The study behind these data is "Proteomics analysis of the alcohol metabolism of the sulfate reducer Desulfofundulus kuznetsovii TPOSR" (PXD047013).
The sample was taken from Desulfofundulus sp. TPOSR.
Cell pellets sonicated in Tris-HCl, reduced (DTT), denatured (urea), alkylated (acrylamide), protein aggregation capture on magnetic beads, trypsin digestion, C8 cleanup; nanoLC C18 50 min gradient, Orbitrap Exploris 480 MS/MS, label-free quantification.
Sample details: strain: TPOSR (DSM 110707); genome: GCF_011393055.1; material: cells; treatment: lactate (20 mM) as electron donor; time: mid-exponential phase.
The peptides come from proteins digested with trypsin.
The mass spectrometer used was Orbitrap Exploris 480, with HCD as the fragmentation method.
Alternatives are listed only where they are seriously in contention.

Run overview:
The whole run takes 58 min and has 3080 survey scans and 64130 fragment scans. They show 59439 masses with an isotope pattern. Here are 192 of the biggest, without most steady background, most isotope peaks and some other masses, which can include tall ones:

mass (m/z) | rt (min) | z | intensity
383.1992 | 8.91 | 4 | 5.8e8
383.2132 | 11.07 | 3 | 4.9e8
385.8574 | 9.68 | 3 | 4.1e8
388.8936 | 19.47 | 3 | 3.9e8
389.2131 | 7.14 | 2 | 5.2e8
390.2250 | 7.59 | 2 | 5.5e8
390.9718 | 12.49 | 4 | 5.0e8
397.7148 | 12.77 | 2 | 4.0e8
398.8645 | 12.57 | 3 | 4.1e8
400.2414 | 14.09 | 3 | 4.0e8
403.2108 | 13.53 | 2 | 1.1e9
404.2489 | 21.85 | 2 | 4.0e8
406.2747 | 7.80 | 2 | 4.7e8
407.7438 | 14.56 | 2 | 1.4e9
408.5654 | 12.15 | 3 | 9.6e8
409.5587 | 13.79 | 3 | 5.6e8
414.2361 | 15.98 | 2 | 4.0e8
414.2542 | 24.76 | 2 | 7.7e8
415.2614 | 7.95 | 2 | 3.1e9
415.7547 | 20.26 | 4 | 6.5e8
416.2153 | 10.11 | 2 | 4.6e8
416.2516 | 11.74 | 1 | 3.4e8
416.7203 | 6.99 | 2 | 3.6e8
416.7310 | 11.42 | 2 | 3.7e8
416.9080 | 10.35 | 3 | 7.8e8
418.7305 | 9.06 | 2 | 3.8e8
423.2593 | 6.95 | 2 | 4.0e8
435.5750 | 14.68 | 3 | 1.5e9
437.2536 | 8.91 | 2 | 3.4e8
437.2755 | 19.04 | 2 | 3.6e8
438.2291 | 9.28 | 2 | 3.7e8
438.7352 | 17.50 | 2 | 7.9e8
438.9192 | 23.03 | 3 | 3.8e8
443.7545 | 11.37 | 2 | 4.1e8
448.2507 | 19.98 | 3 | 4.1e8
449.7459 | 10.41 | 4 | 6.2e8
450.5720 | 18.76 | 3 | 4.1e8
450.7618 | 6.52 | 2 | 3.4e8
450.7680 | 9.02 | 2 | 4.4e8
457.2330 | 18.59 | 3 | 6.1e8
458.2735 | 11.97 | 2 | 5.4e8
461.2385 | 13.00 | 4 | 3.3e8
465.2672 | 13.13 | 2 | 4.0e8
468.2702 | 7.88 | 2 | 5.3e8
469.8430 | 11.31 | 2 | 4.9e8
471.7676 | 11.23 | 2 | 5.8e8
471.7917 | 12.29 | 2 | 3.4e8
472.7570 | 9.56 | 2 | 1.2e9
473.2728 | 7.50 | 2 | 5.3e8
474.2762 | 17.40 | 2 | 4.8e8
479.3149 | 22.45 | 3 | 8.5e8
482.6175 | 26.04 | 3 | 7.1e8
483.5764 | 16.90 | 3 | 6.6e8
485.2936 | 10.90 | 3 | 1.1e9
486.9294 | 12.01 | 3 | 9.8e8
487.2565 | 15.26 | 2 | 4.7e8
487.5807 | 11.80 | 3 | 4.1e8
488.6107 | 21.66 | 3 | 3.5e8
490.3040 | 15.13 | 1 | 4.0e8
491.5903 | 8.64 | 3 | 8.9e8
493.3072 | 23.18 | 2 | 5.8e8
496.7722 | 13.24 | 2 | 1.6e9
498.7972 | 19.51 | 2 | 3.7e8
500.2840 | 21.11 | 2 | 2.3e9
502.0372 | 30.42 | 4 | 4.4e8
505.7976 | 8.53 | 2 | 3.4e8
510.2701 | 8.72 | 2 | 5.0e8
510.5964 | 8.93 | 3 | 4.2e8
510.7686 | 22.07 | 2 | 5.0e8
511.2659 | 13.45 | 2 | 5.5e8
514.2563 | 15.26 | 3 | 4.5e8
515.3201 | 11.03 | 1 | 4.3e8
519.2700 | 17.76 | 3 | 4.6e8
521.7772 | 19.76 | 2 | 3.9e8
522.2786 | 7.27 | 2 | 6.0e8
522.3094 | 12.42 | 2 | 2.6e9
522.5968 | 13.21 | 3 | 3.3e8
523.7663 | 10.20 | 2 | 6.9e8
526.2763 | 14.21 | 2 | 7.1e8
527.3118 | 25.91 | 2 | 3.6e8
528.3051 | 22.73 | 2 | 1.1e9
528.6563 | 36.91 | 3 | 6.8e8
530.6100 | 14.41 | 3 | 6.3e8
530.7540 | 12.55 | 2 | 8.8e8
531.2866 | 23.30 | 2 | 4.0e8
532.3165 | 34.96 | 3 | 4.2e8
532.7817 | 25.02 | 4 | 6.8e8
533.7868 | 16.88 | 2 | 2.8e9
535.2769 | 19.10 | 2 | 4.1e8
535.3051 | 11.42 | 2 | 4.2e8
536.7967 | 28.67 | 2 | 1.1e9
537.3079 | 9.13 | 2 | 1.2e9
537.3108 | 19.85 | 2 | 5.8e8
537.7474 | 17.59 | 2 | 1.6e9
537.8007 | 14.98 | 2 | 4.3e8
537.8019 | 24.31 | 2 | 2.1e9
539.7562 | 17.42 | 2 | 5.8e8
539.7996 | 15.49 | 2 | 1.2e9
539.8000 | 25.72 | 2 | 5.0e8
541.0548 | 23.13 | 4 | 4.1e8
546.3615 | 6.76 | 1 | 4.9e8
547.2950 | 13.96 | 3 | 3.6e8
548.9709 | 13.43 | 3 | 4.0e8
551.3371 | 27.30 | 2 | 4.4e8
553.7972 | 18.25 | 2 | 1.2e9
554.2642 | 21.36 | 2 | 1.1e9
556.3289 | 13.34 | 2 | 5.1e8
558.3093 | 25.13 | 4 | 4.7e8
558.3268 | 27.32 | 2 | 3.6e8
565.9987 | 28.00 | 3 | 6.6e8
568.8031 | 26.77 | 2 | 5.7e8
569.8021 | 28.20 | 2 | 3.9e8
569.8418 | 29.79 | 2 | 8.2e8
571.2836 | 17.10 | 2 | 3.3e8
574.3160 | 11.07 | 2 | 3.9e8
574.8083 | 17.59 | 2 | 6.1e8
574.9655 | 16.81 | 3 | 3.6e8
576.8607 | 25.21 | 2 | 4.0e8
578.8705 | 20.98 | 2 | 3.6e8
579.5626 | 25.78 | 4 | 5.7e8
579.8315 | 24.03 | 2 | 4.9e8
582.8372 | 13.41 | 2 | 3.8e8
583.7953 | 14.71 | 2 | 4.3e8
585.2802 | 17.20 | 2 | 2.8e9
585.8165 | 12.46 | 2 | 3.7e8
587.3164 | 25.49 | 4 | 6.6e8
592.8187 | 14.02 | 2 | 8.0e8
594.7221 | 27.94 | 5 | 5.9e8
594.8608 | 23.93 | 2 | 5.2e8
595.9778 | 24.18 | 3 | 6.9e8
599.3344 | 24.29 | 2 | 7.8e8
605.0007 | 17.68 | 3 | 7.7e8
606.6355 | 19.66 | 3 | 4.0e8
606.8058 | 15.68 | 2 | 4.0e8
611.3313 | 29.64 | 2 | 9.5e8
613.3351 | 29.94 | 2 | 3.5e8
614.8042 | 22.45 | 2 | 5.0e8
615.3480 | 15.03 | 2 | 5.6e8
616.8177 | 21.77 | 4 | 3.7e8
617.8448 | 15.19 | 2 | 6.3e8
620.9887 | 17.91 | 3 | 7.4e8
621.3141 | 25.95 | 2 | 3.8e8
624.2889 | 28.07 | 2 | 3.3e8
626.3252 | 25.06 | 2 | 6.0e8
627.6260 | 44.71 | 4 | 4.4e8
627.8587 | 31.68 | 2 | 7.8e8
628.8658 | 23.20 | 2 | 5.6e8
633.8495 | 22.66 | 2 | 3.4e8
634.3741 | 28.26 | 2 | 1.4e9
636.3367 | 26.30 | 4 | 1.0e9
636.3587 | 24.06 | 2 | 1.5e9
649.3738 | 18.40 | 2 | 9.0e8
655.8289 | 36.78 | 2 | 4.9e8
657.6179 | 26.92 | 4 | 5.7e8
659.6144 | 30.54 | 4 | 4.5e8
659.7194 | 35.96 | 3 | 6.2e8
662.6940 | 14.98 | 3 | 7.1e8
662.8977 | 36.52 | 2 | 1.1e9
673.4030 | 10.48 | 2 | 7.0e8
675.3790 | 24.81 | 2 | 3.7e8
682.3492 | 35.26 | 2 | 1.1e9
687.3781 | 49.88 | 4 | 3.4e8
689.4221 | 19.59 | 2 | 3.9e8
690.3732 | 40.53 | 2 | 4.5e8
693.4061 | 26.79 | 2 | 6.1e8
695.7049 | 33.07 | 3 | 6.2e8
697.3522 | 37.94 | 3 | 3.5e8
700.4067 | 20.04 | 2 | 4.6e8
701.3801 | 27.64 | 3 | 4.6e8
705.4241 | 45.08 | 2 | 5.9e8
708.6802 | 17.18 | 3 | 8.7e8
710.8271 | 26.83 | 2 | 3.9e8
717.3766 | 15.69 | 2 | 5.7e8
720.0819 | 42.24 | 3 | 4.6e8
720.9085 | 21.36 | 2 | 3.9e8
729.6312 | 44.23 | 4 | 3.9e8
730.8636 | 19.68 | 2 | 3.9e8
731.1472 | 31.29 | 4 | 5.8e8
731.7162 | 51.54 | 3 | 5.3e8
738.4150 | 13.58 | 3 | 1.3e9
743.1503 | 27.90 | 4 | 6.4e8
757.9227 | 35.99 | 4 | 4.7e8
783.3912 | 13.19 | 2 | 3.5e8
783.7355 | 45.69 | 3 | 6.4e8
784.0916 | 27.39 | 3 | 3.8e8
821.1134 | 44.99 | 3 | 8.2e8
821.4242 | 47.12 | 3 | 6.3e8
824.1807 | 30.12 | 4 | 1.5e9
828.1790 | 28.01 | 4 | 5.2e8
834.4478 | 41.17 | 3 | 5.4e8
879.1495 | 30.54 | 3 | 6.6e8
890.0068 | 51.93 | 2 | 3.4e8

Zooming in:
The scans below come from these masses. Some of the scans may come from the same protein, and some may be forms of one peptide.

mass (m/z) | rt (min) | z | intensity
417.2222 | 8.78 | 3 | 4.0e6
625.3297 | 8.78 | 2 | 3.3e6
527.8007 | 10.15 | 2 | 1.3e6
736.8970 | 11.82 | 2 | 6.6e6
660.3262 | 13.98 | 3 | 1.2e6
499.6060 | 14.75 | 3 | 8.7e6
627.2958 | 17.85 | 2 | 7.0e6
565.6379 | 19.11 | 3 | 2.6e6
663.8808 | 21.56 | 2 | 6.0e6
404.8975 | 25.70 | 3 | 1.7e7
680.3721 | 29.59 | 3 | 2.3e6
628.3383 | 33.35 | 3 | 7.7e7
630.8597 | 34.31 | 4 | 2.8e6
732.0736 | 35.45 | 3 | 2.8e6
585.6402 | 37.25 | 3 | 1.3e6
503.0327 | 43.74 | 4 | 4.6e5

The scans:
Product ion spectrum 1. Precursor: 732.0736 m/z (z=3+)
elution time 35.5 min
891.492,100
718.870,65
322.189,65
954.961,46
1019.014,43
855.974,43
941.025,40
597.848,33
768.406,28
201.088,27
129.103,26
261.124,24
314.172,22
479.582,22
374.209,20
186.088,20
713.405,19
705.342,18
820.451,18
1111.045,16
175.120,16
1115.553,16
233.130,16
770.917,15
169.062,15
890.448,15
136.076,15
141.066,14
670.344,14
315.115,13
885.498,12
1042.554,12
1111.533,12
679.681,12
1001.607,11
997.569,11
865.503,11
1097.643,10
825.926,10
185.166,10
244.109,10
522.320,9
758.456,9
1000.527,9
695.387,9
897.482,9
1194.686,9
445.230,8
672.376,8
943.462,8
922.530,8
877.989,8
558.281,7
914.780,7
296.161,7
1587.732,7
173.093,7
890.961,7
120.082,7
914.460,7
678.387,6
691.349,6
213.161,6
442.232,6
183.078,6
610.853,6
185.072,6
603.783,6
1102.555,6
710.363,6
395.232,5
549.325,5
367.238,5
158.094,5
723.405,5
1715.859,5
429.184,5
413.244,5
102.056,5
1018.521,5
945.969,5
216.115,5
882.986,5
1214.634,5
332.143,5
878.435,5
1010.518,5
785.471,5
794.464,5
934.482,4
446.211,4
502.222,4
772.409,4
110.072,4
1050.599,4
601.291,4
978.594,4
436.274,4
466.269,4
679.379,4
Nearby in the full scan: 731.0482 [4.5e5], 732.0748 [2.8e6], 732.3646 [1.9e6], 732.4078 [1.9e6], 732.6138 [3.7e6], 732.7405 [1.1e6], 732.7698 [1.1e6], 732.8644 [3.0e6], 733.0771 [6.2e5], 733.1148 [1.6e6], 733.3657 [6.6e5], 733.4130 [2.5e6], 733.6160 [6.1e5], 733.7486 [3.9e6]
Best candidate: EALVAAVDGRLVDLSYPLHR
How sure: 0.99
Source protein: Threonine--tRNA ligase (thrS, A0A1M6F7E6, Desulfofundulus thermosubterraneus)
What each peak is:
102.056,a1
110.072,H immonium
136.076,Y immonium
158.094,y1-17
173.093,a2
175.120,y1
183.078,b2-18
201.088,b2
296.161,b3-18
314.172,b3
374.209,internal YPL
395.232,b4-18
413.244,b4
466.269,b5-18
522.320,y4
597.848,b12(2+)
713.405,y12(2+)
770.917,y13(2+)
772.409,y6
820.451,y14(2+)
855.974,y15(2+)
882.986,y16-17(2+)
885.498,y7
891.492,y16(2+)
941.025,y17(2+)
997.569,y18(2+)
1000.527,y8
1194.686,b12

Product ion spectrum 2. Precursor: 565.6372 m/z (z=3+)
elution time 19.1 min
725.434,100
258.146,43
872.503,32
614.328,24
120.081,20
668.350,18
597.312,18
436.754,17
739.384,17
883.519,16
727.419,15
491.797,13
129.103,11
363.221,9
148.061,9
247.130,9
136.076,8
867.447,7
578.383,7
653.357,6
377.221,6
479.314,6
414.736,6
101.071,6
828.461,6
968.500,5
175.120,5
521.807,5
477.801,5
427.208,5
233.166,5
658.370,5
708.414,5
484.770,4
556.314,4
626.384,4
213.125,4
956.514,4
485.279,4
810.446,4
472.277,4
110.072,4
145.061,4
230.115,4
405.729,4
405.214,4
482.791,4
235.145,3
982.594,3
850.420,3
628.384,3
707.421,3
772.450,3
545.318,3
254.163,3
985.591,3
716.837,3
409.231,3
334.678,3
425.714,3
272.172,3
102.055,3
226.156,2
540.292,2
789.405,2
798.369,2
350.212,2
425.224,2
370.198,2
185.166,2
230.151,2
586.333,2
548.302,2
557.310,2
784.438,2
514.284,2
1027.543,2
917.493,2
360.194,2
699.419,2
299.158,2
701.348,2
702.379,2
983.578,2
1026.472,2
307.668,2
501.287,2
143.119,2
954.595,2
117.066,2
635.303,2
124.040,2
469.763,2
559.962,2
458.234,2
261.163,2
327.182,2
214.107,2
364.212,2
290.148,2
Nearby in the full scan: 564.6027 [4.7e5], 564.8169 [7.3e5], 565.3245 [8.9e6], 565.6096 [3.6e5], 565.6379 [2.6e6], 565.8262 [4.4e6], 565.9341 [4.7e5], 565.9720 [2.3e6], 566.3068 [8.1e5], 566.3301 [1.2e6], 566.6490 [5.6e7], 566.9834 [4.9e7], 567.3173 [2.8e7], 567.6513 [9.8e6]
Best candidate: TRLNEITQAAGLHDR
How sure: 0.99
Source protein: DUF234 domain-containing protein (SAMN02745219_00243, A0A1M6ART3, Desulfofundulus thermosubterraneus)
What each peak is:
101.071,Q immonium
102.055,E immonium
110.072,H immonium
175.120,y1
214.107,y3(2+)
290.148,y2
299.158,y5(2+)
307.668,b5(2+)
334.678,y6(2+)
364.212,b6(2+)
370.198,y7(2+)
405.729,b7-18(2+)
414.736,b7(2+)
425.224,y8-18(2+)
425.714,y8-17(2+)
427.208,y3
469.763,b8-18(2+)
485.279,b4
514.284,b9(2+)
540.292,y4
559.962,precursor-17(3+)
586.333,a5
597.312,y5
614.328,b5
668.350,y6
699.419,a6
727.419,b6
739.384,y7
810.446,b7-18
828.461,b7
850.420,y8-17
867.447,y8
956.514,b8
968.500,y9
Another precursor seems to contribute: SGLFPRPKVE/2 at m/z 565.32, with b2 145.061, y1 148.061, y2 247.130, b3 258.146, b4 405.214, y4 472.277, y5 628.384, b6 658.370, y6 725.434, y7 872.503, b8 883.519, b9 982.594, y8 985.591

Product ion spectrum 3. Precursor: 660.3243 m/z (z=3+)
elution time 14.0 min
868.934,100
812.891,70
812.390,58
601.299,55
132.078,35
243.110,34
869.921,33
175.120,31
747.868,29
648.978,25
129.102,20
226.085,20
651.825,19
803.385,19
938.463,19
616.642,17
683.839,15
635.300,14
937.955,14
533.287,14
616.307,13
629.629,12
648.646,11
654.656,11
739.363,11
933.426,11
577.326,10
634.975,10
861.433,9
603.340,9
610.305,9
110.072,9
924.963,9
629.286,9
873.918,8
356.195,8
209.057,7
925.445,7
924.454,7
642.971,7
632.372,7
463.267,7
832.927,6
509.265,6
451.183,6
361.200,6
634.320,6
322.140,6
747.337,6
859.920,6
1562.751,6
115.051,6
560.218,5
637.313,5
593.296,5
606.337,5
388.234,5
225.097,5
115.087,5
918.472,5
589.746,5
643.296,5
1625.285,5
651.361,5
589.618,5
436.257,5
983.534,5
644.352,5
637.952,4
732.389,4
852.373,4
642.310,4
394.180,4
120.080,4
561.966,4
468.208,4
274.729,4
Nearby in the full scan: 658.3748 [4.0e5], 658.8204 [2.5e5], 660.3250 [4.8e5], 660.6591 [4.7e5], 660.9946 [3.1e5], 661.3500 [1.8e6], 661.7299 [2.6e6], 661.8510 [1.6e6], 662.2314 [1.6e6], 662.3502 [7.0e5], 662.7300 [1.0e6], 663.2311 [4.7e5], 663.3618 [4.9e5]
Best candidate: NQLEQFW[Oxidation]REEHYKR
How sure: 0.90
Source protein: Threonine--tRNA ligase (thrS, A0A1M6F7E6, Desulfofundulus thermosubterraneus)
What each peak is:
110.072,H immonium
120.080,F immonium
175.120,y1
225.097,b2-18
226.085,b2-17
243.110,b2
356.195,b3
468.208,b4-17
509.265,y7(2+)
601.299,y8-18(2+)
603.340,y4
610.305,y8(2+)
635.300,internal FW[Oxidation]RE
654.656,precursor-17(3+)
683.839,y9(2+)
732.389,y5
739.363,y10-17(2+)
747.868,y10(2+)
803.385,y11-18(2+)
812.390,y11(2+)
812.891,y11(2+) M+1
859.920,y12-18(2+)
861.433,y6
868.934,y12(2+)
924.454,y13-17(2+)
924.963,y13-17(2+) M+1

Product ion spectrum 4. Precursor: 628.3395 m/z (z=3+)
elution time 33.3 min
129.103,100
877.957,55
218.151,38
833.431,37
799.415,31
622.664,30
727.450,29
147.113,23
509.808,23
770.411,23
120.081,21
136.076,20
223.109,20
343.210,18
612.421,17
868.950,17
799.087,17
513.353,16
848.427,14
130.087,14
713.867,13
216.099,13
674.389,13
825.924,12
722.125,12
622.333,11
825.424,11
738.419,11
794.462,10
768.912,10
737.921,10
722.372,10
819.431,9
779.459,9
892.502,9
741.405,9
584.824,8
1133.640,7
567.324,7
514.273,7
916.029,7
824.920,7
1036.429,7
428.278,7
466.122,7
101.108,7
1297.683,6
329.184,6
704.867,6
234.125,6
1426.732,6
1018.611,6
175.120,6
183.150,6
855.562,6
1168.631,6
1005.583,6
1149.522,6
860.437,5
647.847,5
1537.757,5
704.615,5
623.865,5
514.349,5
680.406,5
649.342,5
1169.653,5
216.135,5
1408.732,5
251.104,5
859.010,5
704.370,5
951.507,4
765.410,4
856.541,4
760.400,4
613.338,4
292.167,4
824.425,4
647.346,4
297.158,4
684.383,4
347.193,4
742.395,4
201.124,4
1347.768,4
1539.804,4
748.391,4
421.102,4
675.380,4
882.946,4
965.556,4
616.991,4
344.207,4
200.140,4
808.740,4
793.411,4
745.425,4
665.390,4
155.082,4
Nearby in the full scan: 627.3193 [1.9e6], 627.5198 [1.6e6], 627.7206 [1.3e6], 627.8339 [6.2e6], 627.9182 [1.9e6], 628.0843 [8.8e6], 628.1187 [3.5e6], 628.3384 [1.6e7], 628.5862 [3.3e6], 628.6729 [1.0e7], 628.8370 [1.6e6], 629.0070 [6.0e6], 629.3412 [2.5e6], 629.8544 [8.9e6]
Best candidate: KSQLEEYLFRIEEAK
How sure: 0.99
Source protein: Threonine--tRNA ligase (thrS, A0A1M6F7E6, Desulfofundulus thermosubterraneus)
What each peak is:
101.108,a1
120.081,F immonium
129.103,y1-18
130.087,y1-17
136.076,Y immonium
147.113,y1
200.140,y2-18
201.124,y2-17
216.099,internal SQ
216.135,b2
218.151,y2
329.184,y3-18
347.193,y3
584.824,y9(2+)
622.333,precursor-18(3+)
622.664,precursor-17(3+)
647.847,b10(2+)
649.342,y10(2+)
704.867,y11-18(2+)
713.867,y11(2+)
745.425,y6
760.400,b12-17(2+)
768.912,b12(2+)
770.411,y12(2+)
824.425,b13-18(2+)
824.920,b13-17(2+)
825.424,y13-18(2+)
825.924,y13-17(2+)
833.431,b13(2+)
860.437,b14-17(2+)
868.950,b14(2+)
877.957,y14(2+)
892.502,y7
1005.583,y8
1168.631,y9
1297.683,y10
1408.732,y11-18
1426.732,y11
1539.804,y12

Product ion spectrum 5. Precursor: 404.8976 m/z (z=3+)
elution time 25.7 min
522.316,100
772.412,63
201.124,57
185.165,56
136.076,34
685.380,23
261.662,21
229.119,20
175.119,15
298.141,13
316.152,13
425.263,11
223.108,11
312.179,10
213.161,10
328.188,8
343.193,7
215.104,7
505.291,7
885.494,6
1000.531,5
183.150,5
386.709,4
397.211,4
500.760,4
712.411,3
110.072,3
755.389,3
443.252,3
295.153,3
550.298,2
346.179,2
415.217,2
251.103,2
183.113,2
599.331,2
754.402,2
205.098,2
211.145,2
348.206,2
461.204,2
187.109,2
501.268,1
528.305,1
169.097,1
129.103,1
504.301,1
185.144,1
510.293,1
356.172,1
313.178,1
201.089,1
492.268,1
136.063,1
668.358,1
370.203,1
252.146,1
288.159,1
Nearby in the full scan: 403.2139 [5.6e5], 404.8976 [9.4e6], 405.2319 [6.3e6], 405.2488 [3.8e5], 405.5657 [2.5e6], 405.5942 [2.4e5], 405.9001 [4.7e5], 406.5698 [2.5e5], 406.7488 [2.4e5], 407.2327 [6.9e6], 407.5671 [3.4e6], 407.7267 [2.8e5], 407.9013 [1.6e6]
Compared with scan 1, the neutral mass is about 981.53 Da lighter. The peaks in common include scan 1's y1, y4, y6, y7 and y8. Shifted by that mass: that scan's b12 to 213.161 (b2 here).
Best candidate: LVDLSYPLHR
How sure: 0.99
Source protein: Threonine--tRNA ligase (thrS, A0A1M6F7E6, Desulfofundulus thermosubterraneus)
What each peak is:
110.072,H immonium
136.076,Y immonium
175.119,y1
183.113,internal LS-18
183.150,internal PL-28
185.165,a2
187.109,internal VD-28
201.124,internal LS
211.145,internal PL
213.161,b2
215.104,internal VD
223.108,internal SY-28
229.119,internal DL
251.103,internal SY
261.662,y4(2+)
295.153,y2-17
298.141,internal DLS-18
312.179,y2
316.152,internal DLS
328.188,b3
343.193,y5(2+)
348.206,internal PLH
386.709,y6(2+)
415.217,internal VDLS
425.263,y3
443.252,y7(2+)
500.760,y8(2+)
504.301,y4-18
505.291,y4-17
510.293,b5-18
522.316,y4
528.305,b5
550.298,y9(2+)
668.358,y5-17
685.380,y5
754.402,y6-18
755.389,y6-17
772.412,y6
885.494,y7
1000.531,y8

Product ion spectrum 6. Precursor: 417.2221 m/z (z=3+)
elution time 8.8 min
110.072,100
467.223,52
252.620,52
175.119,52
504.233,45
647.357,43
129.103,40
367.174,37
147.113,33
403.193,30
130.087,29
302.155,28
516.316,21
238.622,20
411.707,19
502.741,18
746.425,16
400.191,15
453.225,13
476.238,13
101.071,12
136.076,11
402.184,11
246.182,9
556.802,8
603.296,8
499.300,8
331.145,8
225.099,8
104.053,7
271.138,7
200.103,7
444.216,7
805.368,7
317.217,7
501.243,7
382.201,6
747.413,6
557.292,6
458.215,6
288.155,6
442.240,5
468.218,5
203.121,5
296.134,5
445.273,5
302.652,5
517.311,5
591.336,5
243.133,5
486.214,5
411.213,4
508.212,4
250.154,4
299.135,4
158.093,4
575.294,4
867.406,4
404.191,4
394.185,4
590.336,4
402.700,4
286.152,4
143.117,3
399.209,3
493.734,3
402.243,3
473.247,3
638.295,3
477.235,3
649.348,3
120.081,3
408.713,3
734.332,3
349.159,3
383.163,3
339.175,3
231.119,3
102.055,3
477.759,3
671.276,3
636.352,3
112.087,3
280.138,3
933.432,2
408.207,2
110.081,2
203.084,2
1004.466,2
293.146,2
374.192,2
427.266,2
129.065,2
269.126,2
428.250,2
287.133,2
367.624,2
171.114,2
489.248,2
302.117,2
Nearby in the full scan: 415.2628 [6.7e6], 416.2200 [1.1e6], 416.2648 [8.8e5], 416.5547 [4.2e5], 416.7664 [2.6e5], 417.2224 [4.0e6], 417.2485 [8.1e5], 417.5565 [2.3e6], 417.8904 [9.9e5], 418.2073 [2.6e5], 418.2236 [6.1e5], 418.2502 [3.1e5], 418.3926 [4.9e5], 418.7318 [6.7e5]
Best candidate: HSAAHVMAQAVK
How sure: 0.99
Source protein: Threonine--tRNA ligase (thrS, A0A1M6F7E6, Desulfofundulus thermosubterraneus)
What each peak is:
101.071,Q immonium
104.053,M immonium
110.072,H immonium
129.103,y1-18
130.087,y1-17
143.117,internal AV-28
147.113,y1
171.114,internal AV
200.103,internal AQ
203.084,internal MA
203.121,internal VM-28
225.099,b2
231.119,internal VM
246.182,y2
252.620,b5(2+)
271.138,internal AQA
280.138,internal AAH
293.146,b6-18(2+)
296.134,b3
302.155,b6(2+)
317.217,y3
331.145,internal MAQ
349.159,b4-18
367.174,b4
394.185,b8-18(2+)
402.184,internal MAQA
403.193,b8(2+)
411.213,precursor-18(3+)
427.266,y4-18
428.250,y4-17
442.240,y8(2+)
445.273,y4
458.215,b9-18(2+)
467.223,b9(2+)
476.238,a5
477.759,y9(2+)
493.734,b10-18(2+)
502.741,b10(2+)
504.233,b5
516.316,y5
556.802,y11(2+)
603.296,b6
647.357,y6
734.332,b7
746.425,y7
805.368,b8
933.432,b9
1004.466,b10

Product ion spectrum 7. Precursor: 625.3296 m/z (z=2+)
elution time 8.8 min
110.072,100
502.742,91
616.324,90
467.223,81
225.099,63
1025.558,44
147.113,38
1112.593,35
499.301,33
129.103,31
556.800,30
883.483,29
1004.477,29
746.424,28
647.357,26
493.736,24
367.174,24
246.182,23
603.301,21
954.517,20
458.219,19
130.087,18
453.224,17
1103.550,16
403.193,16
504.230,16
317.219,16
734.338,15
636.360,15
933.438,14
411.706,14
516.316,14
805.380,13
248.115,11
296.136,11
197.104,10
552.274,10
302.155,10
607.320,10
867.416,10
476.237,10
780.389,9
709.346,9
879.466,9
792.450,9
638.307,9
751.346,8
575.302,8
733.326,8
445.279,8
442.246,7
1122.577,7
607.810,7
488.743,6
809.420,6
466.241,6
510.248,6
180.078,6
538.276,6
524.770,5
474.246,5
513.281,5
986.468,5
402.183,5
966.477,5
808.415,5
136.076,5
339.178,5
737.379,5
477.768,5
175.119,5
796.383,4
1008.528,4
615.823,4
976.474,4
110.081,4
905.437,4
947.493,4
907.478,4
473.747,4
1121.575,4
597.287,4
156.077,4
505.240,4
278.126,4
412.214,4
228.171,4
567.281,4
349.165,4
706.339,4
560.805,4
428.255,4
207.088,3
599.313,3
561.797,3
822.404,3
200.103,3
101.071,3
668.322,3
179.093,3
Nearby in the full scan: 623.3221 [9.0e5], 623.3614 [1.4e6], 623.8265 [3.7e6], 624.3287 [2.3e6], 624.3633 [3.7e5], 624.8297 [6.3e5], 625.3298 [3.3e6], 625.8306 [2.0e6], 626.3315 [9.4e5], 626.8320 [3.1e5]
Same neutral mass as scan 6, at another charge and at about the same time. Shared peaks include scan 6's y3, y4, y5, y6, y7, y8(2+), y9(2+) and y11(2+).
Best candidate: HSAAHVMAQAVK
How sure: 0.99
Source protein: Threonine--tRNA ligase (thrS, A0A1M6F7E6, Desulfofundulus thermosubterraneus)
What each peak is:
101.071,Q immonium
110.072,H immonium
129.103,y1-18
130.087,y1-17
147.113,y1
197.104,a2
200.103,internal AQ
207.088,b2-18
225.099,b2
228.171,y2-18
246.182,y2
278.126,b3-18
296.136,b3
302.155,b6(2+)
317.219,y3
339.178,a4
349.165,b4-18
367.174,b4
402.183,internal MAQA
403.193,b8(2+)
428.255,y4-17
442.246,y8(2+)
445.279,y4
458.219,b9-18(2+)
467.223,b9(2+)
476.237,a5
477.768,y9(2+)
493.736,b10-18(2+)
502.742,b10(2+)
504.230,b5
513.281,y10(2+)
516.316,y5
552.274,b11(2+)
556.800,y11(2+)
603.301,b6
616.324,precursor-18(2+)
647.357,y6
734.338,b7
746.424,y7
805.380,b8
883.483,y8
933.438,b9
954.517,y9
976.474,a10
986.468,b10-18
1004.477,b10
1008.528,y10-17
1025.558,y10
1103.550,b11
1112.593,y11
Another precursor seems to contribute: KDVDGVHPINR/2 at m/z 625.34, with y1 175.119, y4 499.301, y5 636.360, y7 792.450, y8 907.478, y10 1121.575

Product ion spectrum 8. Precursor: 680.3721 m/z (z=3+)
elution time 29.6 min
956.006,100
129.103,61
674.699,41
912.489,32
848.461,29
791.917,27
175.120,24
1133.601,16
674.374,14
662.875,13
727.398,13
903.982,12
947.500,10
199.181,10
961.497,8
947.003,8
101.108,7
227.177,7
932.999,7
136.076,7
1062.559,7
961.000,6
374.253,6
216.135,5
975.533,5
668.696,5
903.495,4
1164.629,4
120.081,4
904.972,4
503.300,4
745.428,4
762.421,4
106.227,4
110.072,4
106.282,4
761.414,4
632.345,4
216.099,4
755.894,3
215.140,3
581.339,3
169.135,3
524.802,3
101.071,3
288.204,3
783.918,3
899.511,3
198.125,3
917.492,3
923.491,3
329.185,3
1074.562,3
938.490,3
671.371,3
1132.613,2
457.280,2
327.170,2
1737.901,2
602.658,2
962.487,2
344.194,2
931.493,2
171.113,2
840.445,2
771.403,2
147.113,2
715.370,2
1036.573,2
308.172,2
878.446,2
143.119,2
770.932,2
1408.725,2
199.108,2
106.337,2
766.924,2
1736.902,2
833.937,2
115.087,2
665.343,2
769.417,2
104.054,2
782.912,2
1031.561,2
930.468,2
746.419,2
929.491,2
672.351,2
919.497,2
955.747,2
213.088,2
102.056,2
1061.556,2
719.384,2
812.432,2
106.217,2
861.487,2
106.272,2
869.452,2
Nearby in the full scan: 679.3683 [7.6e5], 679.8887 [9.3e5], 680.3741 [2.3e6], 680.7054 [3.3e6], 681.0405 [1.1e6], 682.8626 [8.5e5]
Compared with scan 4, the neutral mass is about 156.10 Da heavier. The peaks in common include that scan's b2. Shifted by that mass, divided by the ion's charge: scan 4's y2 to 374.253 (y3 here), y3 to 503.300 (y4 here), y9(2+) to 662.875 (y10(2+) here), y10(2+) to 727.398 (y11(2+) here), y11(2+) to 791.917 (y12(2+) here).
Best candidate: KSQLEEYLFRIEEAKR
How sure: 0.99
Source protein: Threonine--tRNA ligase (thrS, A0A1M6F7E6, Desulfofundulus thermosubterraneus)
What each peak is:
101.071,Q immonium
101.108,a1
102.056,E immonium
120.081,F immonium
136.076,Y immonium
175.120,y1
198.125,b2-18
199.108,b2-17
216.099,internal SQ
216.135,b2
327.170,b3-17
329.185,internal SQL
344.194,b3
374.253,y3
457.280,b4
503.300,y4
524.802,y8(2+)
581.339,y9(2+)
632.345,y5
662.875,y10(2+)
674.374,precursor-18(3+)
674.699,precursor-17(3+)
715.370,b6
727.398,y11(2+)
745.428,y6
782.912,y12-18(2+)
791.917,y12(2+)
848.461,y13(2+)
903.495,y14-18(2+)
903.982,y14-17(2+)
912.489,y14(2+)
932.999,b15(2+)
947.003,y15-18(2+)
947.500,y15-17(2+)
956.006,y15(2+)
1031.561,y8-17
1736.902,b14
1737.901,b14 M+1

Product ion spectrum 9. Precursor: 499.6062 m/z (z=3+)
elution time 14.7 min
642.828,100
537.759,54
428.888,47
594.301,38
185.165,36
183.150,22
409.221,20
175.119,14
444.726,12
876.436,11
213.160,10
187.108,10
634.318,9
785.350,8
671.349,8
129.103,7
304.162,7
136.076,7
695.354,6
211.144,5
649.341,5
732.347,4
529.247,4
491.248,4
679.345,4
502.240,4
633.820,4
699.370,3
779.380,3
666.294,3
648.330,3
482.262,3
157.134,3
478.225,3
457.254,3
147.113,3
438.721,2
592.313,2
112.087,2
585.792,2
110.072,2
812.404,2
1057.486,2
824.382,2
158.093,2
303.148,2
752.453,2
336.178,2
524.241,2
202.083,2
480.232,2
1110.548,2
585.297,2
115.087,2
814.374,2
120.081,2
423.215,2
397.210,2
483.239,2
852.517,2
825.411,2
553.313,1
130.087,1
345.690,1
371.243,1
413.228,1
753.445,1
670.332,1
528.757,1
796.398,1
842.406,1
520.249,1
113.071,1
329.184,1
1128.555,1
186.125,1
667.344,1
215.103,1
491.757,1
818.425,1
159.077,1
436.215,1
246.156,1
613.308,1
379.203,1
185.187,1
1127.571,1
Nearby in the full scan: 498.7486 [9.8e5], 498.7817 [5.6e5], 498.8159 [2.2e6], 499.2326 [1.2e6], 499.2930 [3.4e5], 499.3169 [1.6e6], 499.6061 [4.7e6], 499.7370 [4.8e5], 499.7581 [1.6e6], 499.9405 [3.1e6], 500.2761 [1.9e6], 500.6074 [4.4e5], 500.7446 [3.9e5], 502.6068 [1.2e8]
Best candidate: VLPIADRHAS[Formyl]YAR
How sure: 0.90
Source protein: Threonine--tRNA ligase (thrS, A0A1M6F7E6, Desulfofundulus thermosubterraneus)
What each peak is:
110.072,H immonium
112.087,R-17 immonium
136.076,Y immonium
158.093,y1-17
175.119,y1
183.150,internal LP-28
185.165,a2
211.144,internal LP
213.160,b2
246.156,y2
397.210,internal PIAD
409.221,y3
428.888,y11(3+)
436.215,y7-17(2+)
444.726,y7(2+)
480.232,internal ADRH
502.240,y8(2+)
528.757,y9-18(2+)
529.247,y9-17(2+)
537.759,y9(2+)
553.313,internal PIADR
585.297,y10-18(2+)
585.792,y10-17(2+)
594.301,y10(2+)
633.820,y11-18(2+)
634.318,y11-17(2+)
642.828,y11(2+)
699.370,y12(2+)
732.347,y6
1057.486,y9-17

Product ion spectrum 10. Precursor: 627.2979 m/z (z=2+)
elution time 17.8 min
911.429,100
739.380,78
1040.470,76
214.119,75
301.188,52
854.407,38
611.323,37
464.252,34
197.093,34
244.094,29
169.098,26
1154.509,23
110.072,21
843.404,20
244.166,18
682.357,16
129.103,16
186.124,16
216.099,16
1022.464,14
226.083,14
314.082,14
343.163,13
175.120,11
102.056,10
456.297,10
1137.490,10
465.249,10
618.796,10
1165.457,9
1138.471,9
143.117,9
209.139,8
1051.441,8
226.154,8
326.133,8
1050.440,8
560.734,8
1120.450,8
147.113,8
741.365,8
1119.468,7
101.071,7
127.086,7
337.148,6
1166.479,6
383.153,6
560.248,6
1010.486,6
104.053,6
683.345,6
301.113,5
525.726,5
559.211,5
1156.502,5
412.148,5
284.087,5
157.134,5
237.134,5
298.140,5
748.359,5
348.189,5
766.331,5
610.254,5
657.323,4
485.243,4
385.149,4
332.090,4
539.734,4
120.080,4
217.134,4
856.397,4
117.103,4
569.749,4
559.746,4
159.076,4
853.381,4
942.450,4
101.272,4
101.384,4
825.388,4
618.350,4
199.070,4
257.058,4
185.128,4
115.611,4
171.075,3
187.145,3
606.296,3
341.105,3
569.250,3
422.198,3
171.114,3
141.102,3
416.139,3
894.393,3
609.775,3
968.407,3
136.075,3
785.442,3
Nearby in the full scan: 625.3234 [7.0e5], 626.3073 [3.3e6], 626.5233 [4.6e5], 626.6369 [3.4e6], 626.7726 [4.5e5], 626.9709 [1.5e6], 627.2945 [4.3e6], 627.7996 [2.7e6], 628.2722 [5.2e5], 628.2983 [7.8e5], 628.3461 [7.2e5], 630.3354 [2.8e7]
Best candidate: VNEGDGAFYGPK
How sure: 0.99
Source protein: Threonine--tRNA ligase (thrS, A0A1M6F7E6, Desulfofundulus thermosubterraneus)
What each peak is:
102.056,E immonium
120.080,F immonium
129.103,y1-18
136.075,Y immonium
147.113,y1
186.124,a2
197.093,b2-17
214.119,b2
216.099,internal NE-28
226.083,internal NE-18
226.154,y2-18
244.094,internal NE
244.166,y2
301.113,internal NEG
301.188,y3
326.133,b3-17
343.163,b3
383.153,b4-17
464.252,y4
569.250,y11-17(2+)
569.749,y11-17(2+) M+1
611.323,y5
682.357,y6
739.380,y7
854.407,y8
911.429,y9
1022.464,y10-18
1040.470,y10
1137.490,y11-17
1154.509,y11

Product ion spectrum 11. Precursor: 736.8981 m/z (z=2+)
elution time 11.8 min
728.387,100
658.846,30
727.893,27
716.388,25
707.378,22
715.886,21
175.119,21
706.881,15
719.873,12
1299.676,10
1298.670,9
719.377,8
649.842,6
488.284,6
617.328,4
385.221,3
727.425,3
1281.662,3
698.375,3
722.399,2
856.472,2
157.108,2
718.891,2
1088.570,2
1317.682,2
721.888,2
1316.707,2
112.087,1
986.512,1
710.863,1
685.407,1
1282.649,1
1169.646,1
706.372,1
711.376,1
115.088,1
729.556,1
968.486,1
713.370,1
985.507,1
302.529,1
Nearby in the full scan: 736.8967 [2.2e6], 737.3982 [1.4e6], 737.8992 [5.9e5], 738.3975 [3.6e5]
Best candidate: RVEVSREEALER
How sure: 0.99
Source protein: Threonine--tRNA ligase (thrS, A0A1M6F7E6, Desulfofundulus thermosubterraneus)
What each peak is:
112.087,R-17 immonium
157.108,y1-18
175.119,y1
385.221,b3
488.284,y4
617.328,y5
649.842,b11(2+)
658.846,y11(2+)
727.425,b6
727.893,precursor-18(2+)
728.387,precursor-17(2+)
856.472,b7
968.486,b8-17
985.507,b8
1088.570,y9
1281.662,b11-17
1298.670,b11
1299.676,b11 M+1

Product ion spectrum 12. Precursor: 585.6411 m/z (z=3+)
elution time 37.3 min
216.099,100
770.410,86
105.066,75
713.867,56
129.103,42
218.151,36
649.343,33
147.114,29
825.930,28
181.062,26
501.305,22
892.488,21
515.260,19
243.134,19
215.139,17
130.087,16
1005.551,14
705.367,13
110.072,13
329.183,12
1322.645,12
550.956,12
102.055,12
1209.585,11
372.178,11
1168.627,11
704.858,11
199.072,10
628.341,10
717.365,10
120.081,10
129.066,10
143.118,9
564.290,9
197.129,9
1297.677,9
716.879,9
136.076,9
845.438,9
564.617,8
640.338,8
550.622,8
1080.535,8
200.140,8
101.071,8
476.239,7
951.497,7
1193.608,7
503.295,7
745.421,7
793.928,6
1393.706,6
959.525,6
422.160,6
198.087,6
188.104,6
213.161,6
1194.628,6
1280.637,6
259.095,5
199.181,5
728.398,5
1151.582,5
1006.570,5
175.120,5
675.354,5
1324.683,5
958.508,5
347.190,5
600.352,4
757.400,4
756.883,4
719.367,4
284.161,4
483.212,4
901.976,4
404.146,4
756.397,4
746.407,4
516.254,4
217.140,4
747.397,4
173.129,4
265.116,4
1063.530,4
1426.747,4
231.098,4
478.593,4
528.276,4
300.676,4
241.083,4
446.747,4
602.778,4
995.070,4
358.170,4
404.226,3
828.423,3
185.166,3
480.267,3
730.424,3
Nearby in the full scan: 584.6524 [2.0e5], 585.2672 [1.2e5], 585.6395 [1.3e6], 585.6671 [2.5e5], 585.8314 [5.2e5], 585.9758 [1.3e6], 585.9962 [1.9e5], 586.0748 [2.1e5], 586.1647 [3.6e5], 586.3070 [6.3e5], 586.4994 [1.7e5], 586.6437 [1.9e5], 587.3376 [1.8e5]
Against scan 4, this peptide measures about 128.10 Da lighter. The peaks in common include that scan's y6, y7, y9, y10, y10(2+), y11, y11(2+) and y12(2+). Moved by the same mass, divided by the ion's charge: scan 4's b12(2+) to 704.858 (b11(2+) here).
Best candidate: SQLEEYLFRIEEAK
How sure: 0.99
Source protein: Threonine--tRNA ligase (thrS, A0A1M6F7E6, Desulfofundulus thermosubterraneus)
What each peak is:
101.071,Q immonium
102.055,E immonium
120.081,F immonium
129.103,y1-18
130.087,y1-17
136.076,Y immonium
147.114,y1
188.104,a2
198.087,b2-18
199.072,b2-17
200.140,y2-18
215.139,internal LE-28
216.099,b2
218.151,y2
231.098,internal EE-28
241.083,internal EE-18
243.134,internal LE
259.095,internal EE
329.183,b3
347.190,y3
372.178,internal LEE
404.146,internal EEY-18
422.160,internal EEY
446.747,y7(2+)
476.239,y4
503.295,y8(2+)
528.276,internal RIEE
640.338,b10(2+)
649.343,y10(2+)
704.858,b11(2+)
713.867,y11(2+)
728.398,y6-17
745.421,y6
770.410,y12(2+)
825.930,y13-17(2+)
892.488,y7
1168.627,y9
1280.637,y10-17
1297.677,y10
1426.747,y11

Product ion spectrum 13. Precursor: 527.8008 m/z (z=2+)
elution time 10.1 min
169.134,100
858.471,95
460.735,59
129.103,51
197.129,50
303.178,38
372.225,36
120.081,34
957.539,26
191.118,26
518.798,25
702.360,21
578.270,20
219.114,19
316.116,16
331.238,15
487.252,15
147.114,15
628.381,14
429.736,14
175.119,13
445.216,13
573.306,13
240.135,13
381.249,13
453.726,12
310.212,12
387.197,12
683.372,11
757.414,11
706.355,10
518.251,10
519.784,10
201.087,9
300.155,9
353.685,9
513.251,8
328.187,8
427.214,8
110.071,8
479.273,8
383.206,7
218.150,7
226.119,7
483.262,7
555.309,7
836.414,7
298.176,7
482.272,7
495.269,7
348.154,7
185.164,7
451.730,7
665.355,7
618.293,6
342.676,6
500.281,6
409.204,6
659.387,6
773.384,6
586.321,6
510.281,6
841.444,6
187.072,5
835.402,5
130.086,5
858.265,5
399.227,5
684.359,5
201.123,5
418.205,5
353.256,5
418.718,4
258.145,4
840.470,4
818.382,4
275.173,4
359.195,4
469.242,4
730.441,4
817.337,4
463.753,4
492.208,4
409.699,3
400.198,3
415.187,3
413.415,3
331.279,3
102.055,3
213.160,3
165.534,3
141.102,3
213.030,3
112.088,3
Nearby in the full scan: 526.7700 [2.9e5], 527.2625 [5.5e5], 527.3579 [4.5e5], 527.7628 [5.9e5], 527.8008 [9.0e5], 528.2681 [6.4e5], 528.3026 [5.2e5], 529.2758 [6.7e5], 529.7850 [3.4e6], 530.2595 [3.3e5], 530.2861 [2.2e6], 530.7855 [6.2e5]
Best candidate: PVTEKQPQK
How sure: 0.99
Source protein: DUF234 domain-containing protein (SAMN02745219_00243, A0A1M6ART3, Desulfofundulus thermosubterraneus)
What each peak is:
102.055,E immonium
129.103,y1-18
130.086,y1-17
147.114,y1
169.134,a2
197.129,b2
201.123,internal VT
226.119,internal QP
258.145,y2-17
275.173,y2
298.176,b3
359.195,internal TEK
372.225,y3
399.227,a4
409.204,b4-18
427.214,b4
429.736,y7(2+)
479.273,y8(2+)
482.272,y4-18
483.262,y4-17
487.252,internal TEKQ
500.281,y4
518.798,precursor-18(2+)
555.309,b5
628.381,y5
665.355,b6-18
683.372,b6
757.414,y6
840.470,y7-18
841.444,y7-17
858.471,y7
957.539,y8

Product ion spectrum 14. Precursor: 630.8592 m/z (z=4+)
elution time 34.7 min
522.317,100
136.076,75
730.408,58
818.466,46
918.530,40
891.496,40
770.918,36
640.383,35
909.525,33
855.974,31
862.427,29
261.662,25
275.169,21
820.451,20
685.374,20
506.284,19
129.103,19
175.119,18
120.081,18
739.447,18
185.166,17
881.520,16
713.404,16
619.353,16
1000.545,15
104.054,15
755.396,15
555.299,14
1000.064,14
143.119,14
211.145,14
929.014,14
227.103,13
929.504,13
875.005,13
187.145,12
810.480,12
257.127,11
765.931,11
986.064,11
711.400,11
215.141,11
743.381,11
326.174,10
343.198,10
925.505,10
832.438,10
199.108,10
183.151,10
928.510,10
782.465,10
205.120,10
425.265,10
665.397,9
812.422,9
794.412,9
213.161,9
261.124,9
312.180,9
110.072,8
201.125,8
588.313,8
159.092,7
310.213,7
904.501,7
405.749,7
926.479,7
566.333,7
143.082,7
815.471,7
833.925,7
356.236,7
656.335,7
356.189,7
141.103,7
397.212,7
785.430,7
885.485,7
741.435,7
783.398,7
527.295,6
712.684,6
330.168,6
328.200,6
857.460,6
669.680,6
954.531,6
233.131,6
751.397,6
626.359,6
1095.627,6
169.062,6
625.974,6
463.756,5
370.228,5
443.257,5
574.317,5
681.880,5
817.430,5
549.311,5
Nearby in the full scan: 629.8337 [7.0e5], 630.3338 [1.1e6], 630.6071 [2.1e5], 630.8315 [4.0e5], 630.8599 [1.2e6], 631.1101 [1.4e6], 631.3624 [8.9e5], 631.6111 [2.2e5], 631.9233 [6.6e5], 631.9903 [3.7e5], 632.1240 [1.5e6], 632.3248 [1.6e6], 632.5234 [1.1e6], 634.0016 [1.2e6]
Compared with scan 1, the neutral mass is about 326.21 Da heavier. The peaks in common include that scan's y1, y4, y7, y12(2+), y13(2+), y14(2+), y15(2+) and y16(2+). Moved by the same mass: scan 1's b2 to 527.295 (b5 here), b3 to 640.383 (b6 here), b4 to 739.447 (b7 here).
Best candidate: LGREALVAAVDGRLVDLSYPLHR
How sure: 0.99
Source protein: Threonine--tRNA ligase (thrS, A0A1M6F7E6, Desulfofundulus thermosubterraneus)
What each peak is:
110.072,H immonium
136.076,Y immonium
143.119,a2
175.119,y1
183.151,internal PL-28
185.166,internal LV-28
201.125,internal LS
211.145,internal PL
213.161,internal LV
233.131,internal YP-28
261.124,internal YP
261.662,y4(2+)
312.180,y2
343.198,y5(2+)
370.228,b7(2+)
405.749,b8(2+)
425.265,y3
443.257,y7(2+)
522.317,y4
527.295,b5
549.311,y20(4+)
626.359,precursor-18(4+)
640.383,b6
685.374,y5
713.404,y12(2+)
739.447,b7
755.396,y6-17
770.918,y13(2+)
810.480,b8
818.466,b16(2+)
820.451,y14(2+)
855.974,y15(2+)
875.005,b17(2+)
881.520,b9
885.485,y7
891.496,y16(2+)
909.525,b18-18(2+)
918.530,b18(2+)
1000.064,b19(2+)
1095.627,b11
Another precursor seems to contribute: AANVPLVPEVAPPEEIFKLPPHR/4 at m/z 630.86, with b2 143.082, b3 257.127, y4 506.284, b6 566.333, b7 665.397

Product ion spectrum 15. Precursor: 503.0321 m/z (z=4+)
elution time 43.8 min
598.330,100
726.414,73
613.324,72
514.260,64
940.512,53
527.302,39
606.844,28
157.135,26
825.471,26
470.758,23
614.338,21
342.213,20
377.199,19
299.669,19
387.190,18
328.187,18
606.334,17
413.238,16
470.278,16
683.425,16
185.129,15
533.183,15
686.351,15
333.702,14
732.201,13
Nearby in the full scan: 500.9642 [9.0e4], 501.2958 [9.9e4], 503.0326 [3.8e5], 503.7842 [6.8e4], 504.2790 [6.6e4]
Best candidate: AIREQISSALDVIVHMAR
How sure: 0.99
Source protein: Type II/IV secretion system protein (SAMN02745219_00117, A0A1M6AE69, Desulfofundulus thermosubterraneus)
What each peak is:
157.135,a2
185.129,b2
299.669,b5(2+)
328.187,internal LDV
377.199,y3
387.190,internal SALD
413.238,y7(2+)
470.278,b4
470.758,y8(2+)
514.260,y4
527.302,y9(2+)
598.330,b5
606.334,y11(2+)
613.324,y5
726.414,y6
825.471,y7
940.512,y8

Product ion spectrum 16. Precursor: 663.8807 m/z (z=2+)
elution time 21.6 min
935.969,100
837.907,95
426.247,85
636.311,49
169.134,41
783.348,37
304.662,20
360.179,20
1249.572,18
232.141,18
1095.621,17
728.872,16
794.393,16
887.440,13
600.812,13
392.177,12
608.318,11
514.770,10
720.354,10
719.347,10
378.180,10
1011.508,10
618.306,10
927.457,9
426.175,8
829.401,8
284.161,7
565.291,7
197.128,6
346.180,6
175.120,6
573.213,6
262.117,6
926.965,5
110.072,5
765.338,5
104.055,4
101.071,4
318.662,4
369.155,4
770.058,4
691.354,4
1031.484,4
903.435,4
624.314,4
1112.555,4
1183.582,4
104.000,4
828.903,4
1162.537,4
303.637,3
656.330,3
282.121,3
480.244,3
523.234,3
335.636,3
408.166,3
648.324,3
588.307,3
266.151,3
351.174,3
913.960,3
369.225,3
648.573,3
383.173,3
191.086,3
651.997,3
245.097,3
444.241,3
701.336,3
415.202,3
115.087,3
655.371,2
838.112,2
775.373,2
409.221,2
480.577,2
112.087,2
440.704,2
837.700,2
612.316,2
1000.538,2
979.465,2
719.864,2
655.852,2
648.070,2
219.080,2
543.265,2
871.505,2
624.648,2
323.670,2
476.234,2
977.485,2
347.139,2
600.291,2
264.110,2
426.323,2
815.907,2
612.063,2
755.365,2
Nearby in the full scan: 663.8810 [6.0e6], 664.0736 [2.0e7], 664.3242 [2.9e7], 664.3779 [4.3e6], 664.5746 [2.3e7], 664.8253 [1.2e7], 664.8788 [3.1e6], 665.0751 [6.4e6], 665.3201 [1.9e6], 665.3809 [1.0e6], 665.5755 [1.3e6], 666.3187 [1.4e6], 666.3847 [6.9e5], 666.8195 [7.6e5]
Best candidate: LGREALVAAVDGR
How sure: 0.90
Source protein: Threonine--tRNA ligase (thrS, A0A1M6F7E6, Desulfofundulus thermosubterraneus)
What each peak is:
112.087,R-17 immonium
175.120,y1
232.141,y2
588.307,y6
655.371,precursor-17(2+)
871.505,y9
1000.538,y10
1095.621,b11
Another precursor seems to contribute: GSHSGPLM[Oxidation]PVSMQQATPSRFDGPPR/4 at m/z 664.07, with b3 282.121, b4 369.155, y3 369.225, b5 426.175, y4 426.247, b7 636.311, b8 783.348, b10 979.465

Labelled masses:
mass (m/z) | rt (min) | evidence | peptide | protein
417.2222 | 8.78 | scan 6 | HSAAHVMAQAVK | thrS
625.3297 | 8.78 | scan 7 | HSAAHVMAQAVK | thrS
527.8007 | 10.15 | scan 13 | PVTEKQPQK | DUF234 domain-containing protein (A0A1M6ART3)
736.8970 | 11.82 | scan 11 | RVEVSREEALER | thrS
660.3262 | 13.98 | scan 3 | NQLEQFW[Oxidation]REEHYKR | thrS
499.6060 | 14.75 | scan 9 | VLPIADRHAS[Formyl]YAR | thrS
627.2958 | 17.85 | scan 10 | VNEGDGAFYGPK | thrS
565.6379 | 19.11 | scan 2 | TRLNEITQAAGLHDR | DUF234 domain-containing protein (A0A1M6ART3)
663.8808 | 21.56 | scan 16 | LGREALVAAVDGR | thrS
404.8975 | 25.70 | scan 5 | LVDLSYPLHR | thrS
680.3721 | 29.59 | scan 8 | KSQLEEYLFRIEEAKR | thrS
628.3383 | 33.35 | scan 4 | KSQLEEYLFRIEEAK | thrS
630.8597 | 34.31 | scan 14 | LGREALVAAVDGRLVDLSYPLHR | thrS
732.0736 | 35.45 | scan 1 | EALVAAVDGRLVDLSYPLHR | thrS
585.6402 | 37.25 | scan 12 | SQLEEYLFRIEEAK | thrS
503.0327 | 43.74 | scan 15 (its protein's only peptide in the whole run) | AIREQISSALDVIVHMAR | Type II/IV secretion system protein (A0A1M6AE69) (rests on one peptide)

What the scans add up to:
- Scans 1, 3, 4, 5, 6, 7, 8, 9, 10, 11, 12, 14 and 16: 12 peptides of Threonine--tRNA ligase (thrS, A0A1M6F7E6, Desulfofundulus thermosubterraneus). These scans cover residues 31-53, 73-84, 136-147, 225-240, 274-287, 452-463 and 542-554 of its 636 residues.
- Scans 2 and 13: 2 peptides of DUF234 domain-containing protein (SAMN02745219_00243, A0A1M6ART3, Desulfofundulus thermosubterraneus). These scans cover residues 257-271 and 292-300 of its 473 residues.